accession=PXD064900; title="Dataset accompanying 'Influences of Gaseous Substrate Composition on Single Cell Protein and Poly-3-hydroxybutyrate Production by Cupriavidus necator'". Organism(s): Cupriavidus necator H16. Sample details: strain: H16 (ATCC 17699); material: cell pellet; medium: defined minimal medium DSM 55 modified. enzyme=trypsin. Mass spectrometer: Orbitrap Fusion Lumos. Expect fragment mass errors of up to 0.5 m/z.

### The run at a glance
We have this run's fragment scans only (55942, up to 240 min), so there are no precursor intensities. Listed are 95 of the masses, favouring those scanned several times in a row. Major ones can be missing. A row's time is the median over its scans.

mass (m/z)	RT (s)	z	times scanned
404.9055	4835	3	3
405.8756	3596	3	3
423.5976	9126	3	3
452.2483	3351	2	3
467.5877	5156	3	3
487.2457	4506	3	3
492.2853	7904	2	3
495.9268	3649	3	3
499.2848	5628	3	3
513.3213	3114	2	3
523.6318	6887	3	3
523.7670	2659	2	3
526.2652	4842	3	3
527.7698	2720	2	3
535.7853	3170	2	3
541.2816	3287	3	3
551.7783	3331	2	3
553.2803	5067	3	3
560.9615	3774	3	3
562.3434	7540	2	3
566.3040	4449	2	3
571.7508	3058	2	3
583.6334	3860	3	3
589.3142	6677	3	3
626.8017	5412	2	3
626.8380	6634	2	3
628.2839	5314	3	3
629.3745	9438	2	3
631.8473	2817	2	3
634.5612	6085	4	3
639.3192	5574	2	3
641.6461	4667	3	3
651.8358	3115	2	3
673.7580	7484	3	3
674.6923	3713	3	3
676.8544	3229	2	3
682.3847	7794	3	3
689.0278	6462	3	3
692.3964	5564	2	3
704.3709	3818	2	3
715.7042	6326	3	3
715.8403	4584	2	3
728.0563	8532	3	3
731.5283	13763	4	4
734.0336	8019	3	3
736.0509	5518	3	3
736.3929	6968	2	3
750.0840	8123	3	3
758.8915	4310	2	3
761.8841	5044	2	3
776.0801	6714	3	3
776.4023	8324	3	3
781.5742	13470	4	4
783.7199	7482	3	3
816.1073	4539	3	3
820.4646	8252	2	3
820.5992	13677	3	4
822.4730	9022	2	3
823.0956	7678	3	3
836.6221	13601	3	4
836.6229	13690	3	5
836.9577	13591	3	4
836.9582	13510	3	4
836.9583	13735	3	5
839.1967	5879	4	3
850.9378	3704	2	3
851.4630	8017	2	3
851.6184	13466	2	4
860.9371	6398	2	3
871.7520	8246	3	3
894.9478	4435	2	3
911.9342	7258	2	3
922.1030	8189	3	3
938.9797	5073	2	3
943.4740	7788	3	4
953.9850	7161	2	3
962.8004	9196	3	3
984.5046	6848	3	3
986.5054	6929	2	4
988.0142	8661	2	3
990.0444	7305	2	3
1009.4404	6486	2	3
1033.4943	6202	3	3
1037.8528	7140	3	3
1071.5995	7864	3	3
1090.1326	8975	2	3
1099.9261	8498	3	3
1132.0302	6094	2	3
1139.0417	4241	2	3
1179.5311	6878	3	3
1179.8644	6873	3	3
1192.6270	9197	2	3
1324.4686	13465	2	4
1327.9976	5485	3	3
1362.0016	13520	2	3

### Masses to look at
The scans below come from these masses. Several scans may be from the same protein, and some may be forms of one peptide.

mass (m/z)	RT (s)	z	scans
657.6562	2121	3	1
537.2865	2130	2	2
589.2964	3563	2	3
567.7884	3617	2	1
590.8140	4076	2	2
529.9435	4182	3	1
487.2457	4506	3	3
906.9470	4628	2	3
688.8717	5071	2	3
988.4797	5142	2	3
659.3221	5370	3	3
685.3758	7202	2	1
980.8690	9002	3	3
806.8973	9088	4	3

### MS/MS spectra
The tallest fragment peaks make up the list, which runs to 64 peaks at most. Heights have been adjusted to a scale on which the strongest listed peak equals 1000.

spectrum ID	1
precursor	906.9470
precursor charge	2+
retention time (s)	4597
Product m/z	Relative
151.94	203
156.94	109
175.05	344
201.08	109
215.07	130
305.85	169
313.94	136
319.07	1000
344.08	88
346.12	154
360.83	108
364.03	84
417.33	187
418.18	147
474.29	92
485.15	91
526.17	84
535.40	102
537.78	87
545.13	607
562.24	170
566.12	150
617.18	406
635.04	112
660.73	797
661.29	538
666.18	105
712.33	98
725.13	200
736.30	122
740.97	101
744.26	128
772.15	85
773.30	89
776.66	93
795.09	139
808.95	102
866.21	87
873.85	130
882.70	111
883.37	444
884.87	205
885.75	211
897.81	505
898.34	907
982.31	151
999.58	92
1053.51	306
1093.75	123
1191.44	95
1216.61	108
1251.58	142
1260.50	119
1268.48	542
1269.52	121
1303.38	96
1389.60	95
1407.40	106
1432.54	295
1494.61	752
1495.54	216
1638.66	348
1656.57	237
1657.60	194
Sequence: YSIESYAVQARPEGSR - 0.99
Protein: Ribulose bisphosphate carboxylase small subunit, plasmid (cbbS, Q59102)
Ions assigned: {"175.05": "y1", "319.07": "y3", "545.13": "y5", "999.58": "y9", "617.18": "y11^2+", "660.73": "y12^2+", "364.03": "b3", "1268.48": "b11", "1494.61": "b13", "1638.66": "b15", "156.94": "y1-H2O", "883.37": "y8-NH3", "1432.54": "y13-NH3", "346.12": "b3-H2O", "562.24": "b5-H2O", "1251.58": "b11-NH3", "725.13": "b6-H2O or y13^2+", "898.34": "precursor-H2O^2+", "1269.52": "b11 iso1", "1495.54": "b13 iso1"}

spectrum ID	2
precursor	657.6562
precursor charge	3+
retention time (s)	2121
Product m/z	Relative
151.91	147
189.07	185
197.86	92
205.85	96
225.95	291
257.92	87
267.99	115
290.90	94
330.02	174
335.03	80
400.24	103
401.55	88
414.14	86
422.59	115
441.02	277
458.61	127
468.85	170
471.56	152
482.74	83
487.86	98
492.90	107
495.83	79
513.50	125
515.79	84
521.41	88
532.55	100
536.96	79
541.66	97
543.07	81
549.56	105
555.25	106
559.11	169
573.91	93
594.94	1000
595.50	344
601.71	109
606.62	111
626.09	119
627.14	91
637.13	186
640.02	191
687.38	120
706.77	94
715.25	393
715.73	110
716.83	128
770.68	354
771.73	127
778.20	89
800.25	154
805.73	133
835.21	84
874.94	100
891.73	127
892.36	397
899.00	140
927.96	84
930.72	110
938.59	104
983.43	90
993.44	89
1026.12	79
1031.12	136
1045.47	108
Sequence: TSPQQSPSQDDLKQQQR - 0.99
Protein: Malic enzyme (NAD-binding) (maeA, Q0K6Z3)
Ions assigned: {"559.11": "y4", "687.38": "y5", "800.25": "y6", "515.79": "y8^2+", "715.25": "y12^2+", "892.36": "y15^2+", "594.94": "y15^3+", "189.07": "b2", "414.14": "b4", "770.68": "b14^2+", "899.00": "b16^2+", "267.99": "b3-H2O"}

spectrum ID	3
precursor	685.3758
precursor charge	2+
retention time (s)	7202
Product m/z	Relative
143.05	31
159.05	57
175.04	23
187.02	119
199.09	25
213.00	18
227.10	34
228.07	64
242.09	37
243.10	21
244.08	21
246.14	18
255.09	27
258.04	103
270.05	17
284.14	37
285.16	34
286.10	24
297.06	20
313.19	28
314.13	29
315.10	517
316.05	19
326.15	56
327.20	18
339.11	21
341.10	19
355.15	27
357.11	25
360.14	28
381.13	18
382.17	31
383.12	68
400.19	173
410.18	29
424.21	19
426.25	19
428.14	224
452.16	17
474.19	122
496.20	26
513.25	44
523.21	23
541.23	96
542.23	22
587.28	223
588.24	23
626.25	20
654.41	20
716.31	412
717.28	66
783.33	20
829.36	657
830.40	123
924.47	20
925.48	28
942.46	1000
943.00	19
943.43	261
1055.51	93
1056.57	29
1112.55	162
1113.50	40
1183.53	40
Sequence: DAAGILLEINNAR - 0.99
Protein: Ribulose bisphosphate carboxylase small subunit, plasmid (cbbS, Q59102)
Ions assigned: {"175.04": "y1", "246.14": "y2", "360.14": "y3", "474.19": "y4", "587.28": "y5", "716.31": "y6", "829.36": "y7", "942.46": "y8", "1055.51": "y9", "1112.55": "y10", "1183.53": "y11", "187.02": "b2", "258.04": "b3", "315.10": "b4", "428.14": "b5", "541.23": "b6", "654.41": "b7", "783.33": "b8", "228.07": "y2-H2O", "924.47": "y8-H2O", "925.48": "y8-NH3", "297.06": "b4-H2O", "410.18": "b5-H2O", "523.21": "b6-H2O", "159.05": "a2", "400.19": "a5", "513.25": "a6", "542.23": "b6 iso1", "588.24": "y5 iso1", "717.28": "y6 iso1", "830.40": "y7 iso1", "1056.57": "y9 iso1", "1113.50": "y10 iso1"}

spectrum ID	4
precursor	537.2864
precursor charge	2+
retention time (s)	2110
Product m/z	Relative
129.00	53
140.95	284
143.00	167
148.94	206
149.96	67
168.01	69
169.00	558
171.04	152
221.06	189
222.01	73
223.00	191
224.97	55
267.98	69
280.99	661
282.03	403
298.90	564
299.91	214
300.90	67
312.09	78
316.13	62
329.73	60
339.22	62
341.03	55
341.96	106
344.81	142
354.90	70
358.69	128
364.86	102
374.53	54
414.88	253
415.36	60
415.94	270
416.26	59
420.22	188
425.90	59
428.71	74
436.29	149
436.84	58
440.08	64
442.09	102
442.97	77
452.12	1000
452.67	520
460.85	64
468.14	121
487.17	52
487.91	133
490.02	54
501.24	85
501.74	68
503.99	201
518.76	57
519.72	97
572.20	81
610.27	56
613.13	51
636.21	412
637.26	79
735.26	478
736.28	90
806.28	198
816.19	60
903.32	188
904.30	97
Sequence: VAPAVAEAAM[+15.9949]K - 0.99
Protein: Malic enzyme (NAD-binding) (maeA, Q0K6Z3)
Ions assigned: {"636.21": "y6", "735.26": "y7", "806.28": "y8", "903.32": "y9", "452.12": "y9^2+", "487.91": "y10^2+", "171.04": "b2", "267.98": "b3", "339.22": "b4", "129.00": "y1-H2O", "420.22": "b5-H2O", "143.00": "a2", "610.27": "a7", "637.26": "y6 iso1", "736.28": "y7 iso1", "904.30": "y9 iso1"}

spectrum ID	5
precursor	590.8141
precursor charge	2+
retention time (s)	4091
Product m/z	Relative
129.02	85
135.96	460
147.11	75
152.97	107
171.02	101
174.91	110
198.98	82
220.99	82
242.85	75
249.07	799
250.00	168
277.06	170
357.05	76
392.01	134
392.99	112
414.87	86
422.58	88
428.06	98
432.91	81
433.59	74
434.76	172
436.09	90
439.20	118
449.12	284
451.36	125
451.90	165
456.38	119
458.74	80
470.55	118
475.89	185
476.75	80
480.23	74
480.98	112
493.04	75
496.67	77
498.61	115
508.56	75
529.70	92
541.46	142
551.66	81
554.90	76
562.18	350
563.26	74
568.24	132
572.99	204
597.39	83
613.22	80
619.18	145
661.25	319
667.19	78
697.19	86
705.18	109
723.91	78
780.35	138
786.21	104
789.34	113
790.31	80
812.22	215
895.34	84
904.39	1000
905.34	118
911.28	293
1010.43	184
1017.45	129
Sequence: YIDQVLGGTSK - 0.99
Protein: Malic enzyme (NAD-binding) (maeA, Q0K6Z3)
Ions assigned: {"147.11": "y1", "449.12": "y5", "562.18": "y6", "661.25": "y7", "904.39": "y9", "1017.45": "y10", "277.06": "b2", "619.18": "b5", "129.02": "y1-H2O", "249.07": "a2", "392.01": "y4 or b3", "789.34": "y8 or b7", "563.26": "y6 iso1", "905.34": "y9 iso1"}

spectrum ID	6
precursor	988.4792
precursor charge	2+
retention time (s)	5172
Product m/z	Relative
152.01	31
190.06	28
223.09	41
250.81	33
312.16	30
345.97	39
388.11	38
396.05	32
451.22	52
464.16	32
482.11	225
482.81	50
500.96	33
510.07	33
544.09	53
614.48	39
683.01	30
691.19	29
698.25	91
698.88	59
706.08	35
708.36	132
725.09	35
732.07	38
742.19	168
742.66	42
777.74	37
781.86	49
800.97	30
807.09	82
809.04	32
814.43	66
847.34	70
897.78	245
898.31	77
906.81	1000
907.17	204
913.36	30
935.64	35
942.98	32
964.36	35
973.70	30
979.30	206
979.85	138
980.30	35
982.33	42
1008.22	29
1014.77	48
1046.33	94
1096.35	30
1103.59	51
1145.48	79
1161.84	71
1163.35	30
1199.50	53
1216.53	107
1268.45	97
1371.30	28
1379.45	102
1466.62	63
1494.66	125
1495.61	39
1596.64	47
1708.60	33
Against scan 1, this peptide measures about 163.06 Da heavier. The peaks in common include that scan's b11 and b13. Shifted by that mass, divided by the ion's charge: scan 1's y3 to 482.11 (y4 here), y5 to 708.36 (y6 here), y11^2+ to 698.88 (y12^2+ here), y12^2+ to 742.19 (y13^2+ here).
Sequence: YSIESYAVQARPEGSRY - 0.99
Protein: Ribulose bisphosphate carboxylase small subunit, plasmid (cbbS, Q59102)
Ions assigned: {"482.11": "y4", "708.36": "y6", "698.88": "y12^2+", "742.19": "y13^2+", "807.09": "y14^2+", "906.81": "y16^2+", "814.43": "b7", "913.36": "b8", "1268.45": "b11", "1494.66": "b13", "464.16": "y4-H2O", "691.19": "y6-NH3", "847.34": "y7-NH3", "1046.33": "y9-NH3", "1145.48": "y10-NH3", "1216.53": "y11-NH3", "1379.45": "y12-NH3", "223.09": "a2", "897.78": "b16^2+ or y16-H2O^2+", "979.30": "precursor-H2O^2+", "1495.61": "b13 iso1"}

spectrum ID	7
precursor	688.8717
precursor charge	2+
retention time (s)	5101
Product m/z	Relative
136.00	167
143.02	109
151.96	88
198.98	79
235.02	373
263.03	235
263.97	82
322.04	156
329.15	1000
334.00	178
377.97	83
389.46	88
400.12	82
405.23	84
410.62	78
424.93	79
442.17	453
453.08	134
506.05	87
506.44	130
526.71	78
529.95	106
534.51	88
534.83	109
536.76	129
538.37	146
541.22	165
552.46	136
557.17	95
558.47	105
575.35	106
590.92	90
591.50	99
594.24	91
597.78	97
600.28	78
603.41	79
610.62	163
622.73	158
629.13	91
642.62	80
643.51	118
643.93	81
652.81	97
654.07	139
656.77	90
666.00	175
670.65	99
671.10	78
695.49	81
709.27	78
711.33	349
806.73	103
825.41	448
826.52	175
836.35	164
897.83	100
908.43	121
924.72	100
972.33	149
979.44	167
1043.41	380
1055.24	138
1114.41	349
Sequence: VYAAM[+15.9949]NGLVLPGR - 0.99
Protein: Malic enzyme (NAD-binding) (maeA, Q0K6Z3)
Ions assigned: {"329.15": "y3", "442.17": "y4", "541.22": "y5", "711.33": "y7", "825.41": "y8", "972.33": "y9", "1043.41": "y10", "1114.41": "y11", "263.03": "b2", "334.00": "b3", "405.23": "b4", "666.00": "b6", "836.35": "b8", "235.02": "a2", "136.00": "imm. Y", "826.52": "y8 iso1"}

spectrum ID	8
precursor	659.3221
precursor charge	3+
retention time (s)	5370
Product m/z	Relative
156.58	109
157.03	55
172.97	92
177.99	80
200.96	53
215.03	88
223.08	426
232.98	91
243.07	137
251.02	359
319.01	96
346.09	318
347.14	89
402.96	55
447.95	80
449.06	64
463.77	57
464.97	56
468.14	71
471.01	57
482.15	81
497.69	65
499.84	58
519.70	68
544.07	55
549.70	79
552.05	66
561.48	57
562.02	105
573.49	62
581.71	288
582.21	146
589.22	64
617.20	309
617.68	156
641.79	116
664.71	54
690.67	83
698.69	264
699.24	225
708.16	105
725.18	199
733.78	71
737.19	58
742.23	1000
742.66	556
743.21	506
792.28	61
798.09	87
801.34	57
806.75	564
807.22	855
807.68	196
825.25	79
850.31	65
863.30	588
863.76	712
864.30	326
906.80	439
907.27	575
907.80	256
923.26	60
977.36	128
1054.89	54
The same neutral mass as scan 6, at another charge, but 3 min later. The peaks in common include scan 6's y4, y6, y12^2+, y13^2+, y14^2+ and y16^2+.
Sequence: YSIESYAVQARPEGSRY - 0.99
Protein: Ribulose bisphosphate carboxylase small subunit, plasmid (cbbS, Q59102)
Ions assigned: {"482.15": "y4", "708.16": "y6", "468.14": "y8^2+", "581.71": "y10^2+", "617.20": "y11^2+", "698.69": "y12^2+", "742.23": "y13^2+", "807.22": "y14^2+", "863.76": "y15^2+", "907.27": "y16^2+", "251.02": "b2", "232.98": "b2-H2O", "346.09": "b3-H2O", "562.02": "b5-H2O", "725.18": "b6-H2O", "223.08": "a2"}

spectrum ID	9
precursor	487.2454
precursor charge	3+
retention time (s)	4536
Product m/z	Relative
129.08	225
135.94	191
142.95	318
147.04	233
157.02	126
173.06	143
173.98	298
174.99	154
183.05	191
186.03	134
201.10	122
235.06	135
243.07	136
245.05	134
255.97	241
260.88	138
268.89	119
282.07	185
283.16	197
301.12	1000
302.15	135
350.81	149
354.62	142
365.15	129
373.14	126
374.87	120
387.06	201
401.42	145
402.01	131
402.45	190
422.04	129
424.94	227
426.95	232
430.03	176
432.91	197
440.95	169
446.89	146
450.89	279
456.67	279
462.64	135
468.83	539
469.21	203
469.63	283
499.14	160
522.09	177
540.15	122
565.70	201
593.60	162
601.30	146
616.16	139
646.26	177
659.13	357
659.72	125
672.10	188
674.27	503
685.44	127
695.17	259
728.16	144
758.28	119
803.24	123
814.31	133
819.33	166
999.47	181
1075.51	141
Sequence: AALEYHEFPTPGK - 0.99
Protein: Malic enzyme (NAD-binding) (maeA, Q0K6Z3)
Ions assigned: {"147.04": "y1", "301.12": "y3", "402.01": "y4", "499.14": "y5", "646.26": "y6", "456.67": "y8^2+", "1075.51": "y9", "659.13": "y11^2+", "695.17": "y12^2+", "142.95": "b2", "255.97": "b3", "814.31": "b7", "186.03": "y2-H2O", "283.16": "y3-H2O", "135.94": "imm. Y"}

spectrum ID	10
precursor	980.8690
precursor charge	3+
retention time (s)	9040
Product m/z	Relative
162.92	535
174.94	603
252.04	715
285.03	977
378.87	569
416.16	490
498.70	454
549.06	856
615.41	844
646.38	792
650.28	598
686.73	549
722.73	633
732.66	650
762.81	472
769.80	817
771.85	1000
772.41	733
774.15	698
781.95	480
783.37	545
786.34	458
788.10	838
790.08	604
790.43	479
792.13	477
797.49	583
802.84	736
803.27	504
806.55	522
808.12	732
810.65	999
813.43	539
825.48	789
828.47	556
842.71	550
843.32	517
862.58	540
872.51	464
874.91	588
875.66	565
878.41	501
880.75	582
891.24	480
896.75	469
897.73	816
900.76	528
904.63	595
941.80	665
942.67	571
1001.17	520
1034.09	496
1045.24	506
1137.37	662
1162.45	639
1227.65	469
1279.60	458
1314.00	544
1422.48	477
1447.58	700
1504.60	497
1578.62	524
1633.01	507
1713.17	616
Sequence: unassigned

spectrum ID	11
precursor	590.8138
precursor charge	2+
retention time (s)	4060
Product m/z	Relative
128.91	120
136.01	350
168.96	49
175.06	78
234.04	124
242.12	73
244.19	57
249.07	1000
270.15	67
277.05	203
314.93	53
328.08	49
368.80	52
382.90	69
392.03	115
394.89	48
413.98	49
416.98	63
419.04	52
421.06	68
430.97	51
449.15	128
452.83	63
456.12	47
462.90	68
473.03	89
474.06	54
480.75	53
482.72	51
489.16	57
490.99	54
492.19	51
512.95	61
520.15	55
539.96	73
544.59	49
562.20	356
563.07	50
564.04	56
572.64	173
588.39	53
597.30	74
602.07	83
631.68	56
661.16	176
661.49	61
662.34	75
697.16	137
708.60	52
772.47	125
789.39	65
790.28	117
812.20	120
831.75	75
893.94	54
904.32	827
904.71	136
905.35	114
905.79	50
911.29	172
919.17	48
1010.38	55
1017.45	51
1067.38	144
The same precursor as scan 5. Recurring here: that scan's b2, y5, y6, y7 and y9.
Sequence: YIDQVLGGTSK - 0.99
Protein: Malic enzyme (NAD-binding) (maeA, Q0K6Z3)
Ions assigned: {"234.04": "y2", "449.15": "y5", "562.20": "y6", "661.16": "y7", "904.32": "y9", "452.83": "y9^2+", "277.05": "b2", "520.15": "b4", "128.91": "y1-H2O", "249.07": "a2", "392.03": "b3 or y4", "563.07": "y6 iso1"}

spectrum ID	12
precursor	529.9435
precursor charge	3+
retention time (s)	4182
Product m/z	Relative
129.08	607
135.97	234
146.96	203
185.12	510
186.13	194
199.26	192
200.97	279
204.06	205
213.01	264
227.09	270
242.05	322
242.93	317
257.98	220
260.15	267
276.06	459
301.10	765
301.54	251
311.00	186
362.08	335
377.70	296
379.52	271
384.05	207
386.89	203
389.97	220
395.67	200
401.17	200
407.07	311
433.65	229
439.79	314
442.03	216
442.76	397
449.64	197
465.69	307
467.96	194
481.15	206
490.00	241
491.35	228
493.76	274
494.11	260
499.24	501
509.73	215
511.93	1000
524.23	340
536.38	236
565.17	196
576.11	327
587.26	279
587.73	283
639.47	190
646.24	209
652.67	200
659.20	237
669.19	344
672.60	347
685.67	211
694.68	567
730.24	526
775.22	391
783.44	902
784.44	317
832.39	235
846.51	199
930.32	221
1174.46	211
Relative to scan 9, this peptide measures about 128.09 Da heavier. The peaks in common include that scan's y1, y3, y5, y6 and y12^2+.
Sequence: KAALEYHEFPTPGK - 0.99
Protein: Malic enzyme (NAD-binding) (maeA, Q0K6Z3)
Ions assigned: {"146.96": "y1", "204.06": "y2", "301.10": "y3", "499.24": "y5", "646.24": "y6", "775.22": "y7", "439.79": "y11^3+", "694.68": "y12^2+", "730.24": "y13^2+", "407.07": "b7^2+", "129.08": "y1-H2O", "536.38": "b9-H2O^2+", "384.05": "b4 or y4-H2O", "659.20": "y11^2+ or b6-NH3", "524.23": "precursor-H2O^3+", "135.97": "imm. Y"}

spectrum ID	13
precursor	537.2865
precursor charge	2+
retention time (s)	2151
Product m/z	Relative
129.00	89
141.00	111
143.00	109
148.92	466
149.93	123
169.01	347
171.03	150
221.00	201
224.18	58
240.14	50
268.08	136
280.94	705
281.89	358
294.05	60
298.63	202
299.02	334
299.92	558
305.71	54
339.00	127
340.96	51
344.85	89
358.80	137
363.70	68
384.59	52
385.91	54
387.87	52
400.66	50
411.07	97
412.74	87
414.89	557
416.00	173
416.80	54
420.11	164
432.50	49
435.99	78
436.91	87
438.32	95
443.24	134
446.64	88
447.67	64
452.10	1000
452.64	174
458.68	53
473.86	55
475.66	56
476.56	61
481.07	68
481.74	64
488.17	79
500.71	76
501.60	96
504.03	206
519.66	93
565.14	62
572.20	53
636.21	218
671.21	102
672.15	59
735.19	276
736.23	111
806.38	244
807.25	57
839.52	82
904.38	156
The same precursor as scan 4. Shared peaks include that scan's b2, b3, b4, y6, y7, y8 and y9^2+.
Sequence: VAPAVAEAAM[+15.9949]K - 0.99
Protein: Malic enzyme (NAD-binding) (maeA, Q0K6Z3)
Ions assigned: {"294.05": "y2", "435.99": "y4", "565.14": "y5", "636.21": "y6", "735.19": "y7", "806.38": "y8", "452.10": "y9^2+", "171.03": "b2", "268.08": "b3", "339.00": "b4", "438.32": "b5", "129.00": "y1-H2O", "420.11": "b5-H2O", "143.00": "a2", "240.14": "a3", "736.23": "y7 iso1", "807.25": "y8 iso1"}

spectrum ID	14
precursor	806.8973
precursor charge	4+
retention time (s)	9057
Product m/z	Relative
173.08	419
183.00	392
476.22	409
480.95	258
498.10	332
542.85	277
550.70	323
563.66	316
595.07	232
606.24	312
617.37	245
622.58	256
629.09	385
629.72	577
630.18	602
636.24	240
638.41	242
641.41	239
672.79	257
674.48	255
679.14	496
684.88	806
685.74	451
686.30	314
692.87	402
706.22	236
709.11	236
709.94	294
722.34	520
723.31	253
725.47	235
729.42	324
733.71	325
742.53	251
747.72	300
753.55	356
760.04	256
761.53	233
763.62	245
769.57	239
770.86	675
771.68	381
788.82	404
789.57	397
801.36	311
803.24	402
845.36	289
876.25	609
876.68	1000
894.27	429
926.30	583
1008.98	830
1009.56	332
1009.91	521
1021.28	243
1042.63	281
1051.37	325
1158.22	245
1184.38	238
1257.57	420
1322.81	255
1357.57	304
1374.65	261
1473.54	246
Sequence: VTAFDSTHTVESVVM[+15.9949]SFIVNRPADEPGFR - 0.99
Protein: Ribulose bisphosphate carboxylase small subunit, plasmid (cbbS, Q59102)
Ions assigned: {"476.22": "y4", "1257.57": "y11", "803.24": "y14^2+", "876.68": "y15^2+", "926.30": "y16^2+", "1008.98": "y27^3+", "1042.63": "y28^3+", "722.34": "b7", "480.95": "b9^2+", "595.07": "b11^2+", "638.41": "b12^2+", "1374.65": "b13", "1473.54": "b14", "845.36": "b16-H2O^2+", "173.08": "a2", "723.31": "b7 iso1"}

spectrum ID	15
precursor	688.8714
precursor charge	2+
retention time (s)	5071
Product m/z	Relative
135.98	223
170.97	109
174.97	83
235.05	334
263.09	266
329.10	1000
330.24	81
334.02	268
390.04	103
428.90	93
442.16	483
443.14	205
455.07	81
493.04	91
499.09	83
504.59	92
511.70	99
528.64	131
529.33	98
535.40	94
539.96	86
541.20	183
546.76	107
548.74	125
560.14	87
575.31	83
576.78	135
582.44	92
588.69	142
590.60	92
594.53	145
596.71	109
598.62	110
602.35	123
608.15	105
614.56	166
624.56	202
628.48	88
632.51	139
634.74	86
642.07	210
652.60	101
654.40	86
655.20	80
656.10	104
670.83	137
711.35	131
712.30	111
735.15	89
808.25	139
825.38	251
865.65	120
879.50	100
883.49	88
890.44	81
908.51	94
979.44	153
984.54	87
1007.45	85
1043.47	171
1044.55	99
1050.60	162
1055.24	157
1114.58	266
The same precursor as scan 7. The peaks in common include scan 7's b3, y3, y4, y5, y7, y8, y10 and y11.
Sequence: VYAAM[+15.9949]NGLVLPGR - 0.99
Protein: Malic enzyme (NAD-binding) (maeA, Q0K6Z3)
Ions assigned: {"174.97": "y1", "329.10": "y3", "442.16": "y4", "541.20": "y5", "654.40": "y6", "711.35": "y7", "825.38": "y8", "1043.47": "y10", "1114.58": "y11", "263.09": "b2", "334.02": "b3", "235.05": "a2", "135.98": "imm. Y", "1044.55": "y10 iso1"}

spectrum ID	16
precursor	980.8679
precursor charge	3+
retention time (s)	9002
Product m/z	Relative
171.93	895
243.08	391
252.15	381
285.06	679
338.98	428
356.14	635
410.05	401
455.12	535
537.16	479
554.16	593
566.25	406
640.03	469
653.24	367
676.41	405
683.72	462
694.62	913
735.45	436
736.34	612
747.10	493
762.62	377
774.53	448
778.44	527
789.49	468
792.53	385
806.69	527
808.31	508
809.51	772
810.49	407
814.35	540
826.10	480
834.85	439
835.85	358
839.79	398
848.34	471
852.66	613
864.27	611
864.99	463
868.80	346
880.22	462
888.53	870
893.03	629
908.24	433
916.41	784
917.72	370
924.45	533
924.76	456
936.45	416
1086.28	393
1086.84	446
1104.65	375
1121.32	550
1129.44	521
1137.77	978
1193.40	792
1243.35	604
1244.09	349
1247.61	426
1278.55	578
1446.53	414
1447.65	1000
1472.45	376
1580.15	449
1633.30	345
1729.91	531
Sequence: GNLVAVITNGTAVLGLGDIGAAASKPVM[+15.9949]EGK picked at isotope +1 - 0.70
Protein: Malic enzyme (NAD-binding) (maeA, Q0K6Z3), if the peptide is right
Ions assigned: {"1446.53": "y15", "1729.91": "y18", "1086.84": "y23^2+", "1193.40": "y25^2+", "1243.35": "y26^2+", "1278.55": "y27^2+", "171.93": "b2", "285.06": "b3", "455.12": "b5", "554.16": "b6"}

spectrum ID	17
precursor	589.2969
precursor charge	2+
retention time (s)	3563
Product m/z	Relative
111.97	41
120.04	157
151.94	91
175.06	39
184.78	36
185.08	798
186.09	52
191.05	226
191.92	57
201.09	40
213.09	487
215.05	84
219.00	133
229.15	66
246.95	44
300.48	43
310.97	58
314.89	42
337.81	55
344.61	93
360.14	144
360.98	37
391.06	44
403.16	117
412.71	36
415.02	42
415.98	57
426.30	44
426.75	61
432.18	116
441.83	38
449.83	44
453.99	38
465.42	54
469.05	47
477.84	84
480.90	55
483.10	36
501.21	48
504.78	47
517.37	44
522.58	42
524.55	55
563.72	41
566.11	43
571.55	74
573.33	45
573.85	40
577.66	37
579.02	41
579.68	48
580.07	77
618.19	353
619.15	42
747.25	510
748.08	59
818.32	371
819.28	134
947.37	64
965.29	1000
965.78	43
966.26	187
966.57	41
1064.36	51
Sequence: IVFAEGEQER - 0.99
Protein: Malic enzyme (NAD-binding) (maeA, Q0K6Z3)
Ions assigned: {"175.06": "y1", "432.18": "y3", "618.19": "y5", "747.25": "y6", "818.32": "y7", "965.29": "y8", "1064.36": "y9", "213.09": "b2", "360.14": "b3", "947.37": "y8-H2O", "185.08": "a2", "403.16": "a4", "120.04": "imm. F", "360.98": "b3 iso1", "619.15": "y5 iso1", "748.08": "y6 iso1", "819.28": "y7 iso1"}

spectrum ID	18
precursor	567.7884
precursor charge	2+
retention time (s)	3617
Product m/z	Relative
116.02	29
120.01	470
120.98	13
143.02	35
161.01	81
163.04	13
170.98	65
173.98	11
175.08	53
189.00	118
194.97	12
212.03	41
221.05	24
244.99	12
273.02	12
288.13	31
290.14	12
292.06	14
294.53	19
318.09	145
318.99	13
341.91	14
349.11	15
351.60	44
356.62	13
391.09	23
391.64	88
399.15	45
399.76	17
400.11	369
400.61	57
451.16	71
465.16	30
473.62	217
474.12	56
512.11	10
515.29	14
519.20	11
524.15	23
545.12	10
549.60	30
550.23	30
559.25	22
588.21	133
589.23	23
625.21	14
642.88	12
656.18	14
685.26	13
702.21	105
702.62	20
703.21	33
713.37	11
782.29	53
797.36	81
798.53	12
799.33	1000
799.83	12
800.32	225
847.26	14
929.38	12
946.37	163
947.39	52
Sequence: STFPNHYIR - 0.99
Protein: Ribulose bisphosphate carboxylase small subunit, plasmid (cbbS, Q59102)
Ions assigned: {"175.08": "y1", "288.13": "y2", "451.16": "y3", "588.21": "y4", "702.21": "y5", "351.60": "y5^2+", "799.33": "y6", "400.11": "y6^2+", "946.37": "y7", "473.62": "y7^2+", "524.15": "y8^2+", "189.00": "b2", "782.29": "y6-NH3", "170.98": "b2-H2O", "318.09": "b3-H2O", "161.01": "a2", "120.01": "imm. F", "589.23": "y4 iso1", "947.39": "y7 iso1"}

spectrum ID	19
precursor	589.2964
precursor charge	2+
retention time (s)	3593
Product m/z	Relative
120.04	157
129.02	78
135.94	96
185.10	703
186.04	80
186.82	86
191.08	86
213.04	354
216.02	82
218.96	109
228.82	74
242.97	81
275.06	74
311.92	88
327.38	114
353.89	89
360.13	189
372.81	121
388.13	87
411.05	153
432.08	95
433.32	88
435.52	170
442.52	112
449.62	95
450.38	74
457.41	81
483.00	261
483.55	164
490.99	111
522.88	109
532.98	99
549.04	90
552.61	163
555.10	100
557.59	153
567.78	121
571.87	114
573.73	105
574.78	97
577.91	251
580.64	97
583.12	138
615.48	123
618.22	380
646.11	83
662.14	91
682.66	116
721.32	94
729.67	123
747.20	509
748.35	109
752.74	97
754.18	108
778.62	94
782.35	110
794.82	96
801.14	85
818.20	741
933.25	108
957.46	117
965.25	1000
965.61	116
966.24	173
The same precursor as scan 17. Shared peaks include scan 17's b2, b3, y3, y5, y6, y7 and y8.
Sequence: IVFAEGEQER - 0.99
Protein: Malic enzyme (NAD-binding) (maeA, Q0K6Z3)
Ions assigned: {"432.08": "y3", "618.22": "y5", "747.20": "y6", "818.20": "y7", "965.25": "y8", "213.04": "b2", "360.13": "b3", "185.10": "a2", "120.04": "imm. F", "748.35": "y6 iso1"}

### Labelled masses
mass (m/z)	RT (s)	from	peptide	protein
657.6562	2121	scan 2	TSPQQSPSQDDLKQQQR	maeA
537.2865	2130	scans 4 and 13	VAPAVAEAAM[+15.9949]K	maeA
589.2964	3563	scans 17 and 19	IVFAEGEQER	maeA
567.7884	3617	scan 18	STFPNHYIR	cbbS
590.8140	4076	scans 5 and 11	YIDQVLGGTSK	maeA
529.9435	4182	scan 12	KAALEYHEFPTPGK	maeA
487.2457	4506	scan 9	AALEYHEFPTPGK	maeA
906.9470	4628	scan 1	YSIESYAVQARPEGSR	cbbS
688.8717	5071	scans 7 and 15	VYAAM[+15.9949]NGLVLPGR	maeA
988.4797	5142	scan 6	YSIESYAVQARPEGSRY	cbbS
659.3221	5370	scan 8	YSIESYAVQARPEGSRY	cbbS
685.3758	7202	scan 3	DAAGILLEINNAR	cbbS
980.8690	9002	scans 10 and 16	GNLVAVITNGTAVLGLGDIGAAASKPVM[+15.9949]EGK picked at isotope +1 (uncertain)	maeA, if the peptide is right
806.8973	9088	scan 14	VTAFDSTHTVESVVM[+15.9949]SFIVNRPADEPGFR	cbbS

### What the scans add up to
- Scans 1, 3, 6, 8, 14 and 18: 5 peptides of Ribulose bisphosphate carboxylase small subunit, plasmid (cbbS, Q59102). These scans cover residues 60-110 and 123-139 of its 139 residues.
- Scans 2, 4, 5, 7, 9, 11, 12, 13, 15, 17 and 19: 7 peptides of Malic enzyme (NAD-binding) (maeA, Q0K6Z3). These scans cover residues 2-18, 23-36, 407-417, 463-472 and 584-607 of its 774 residues. Scan 16 may belong here too.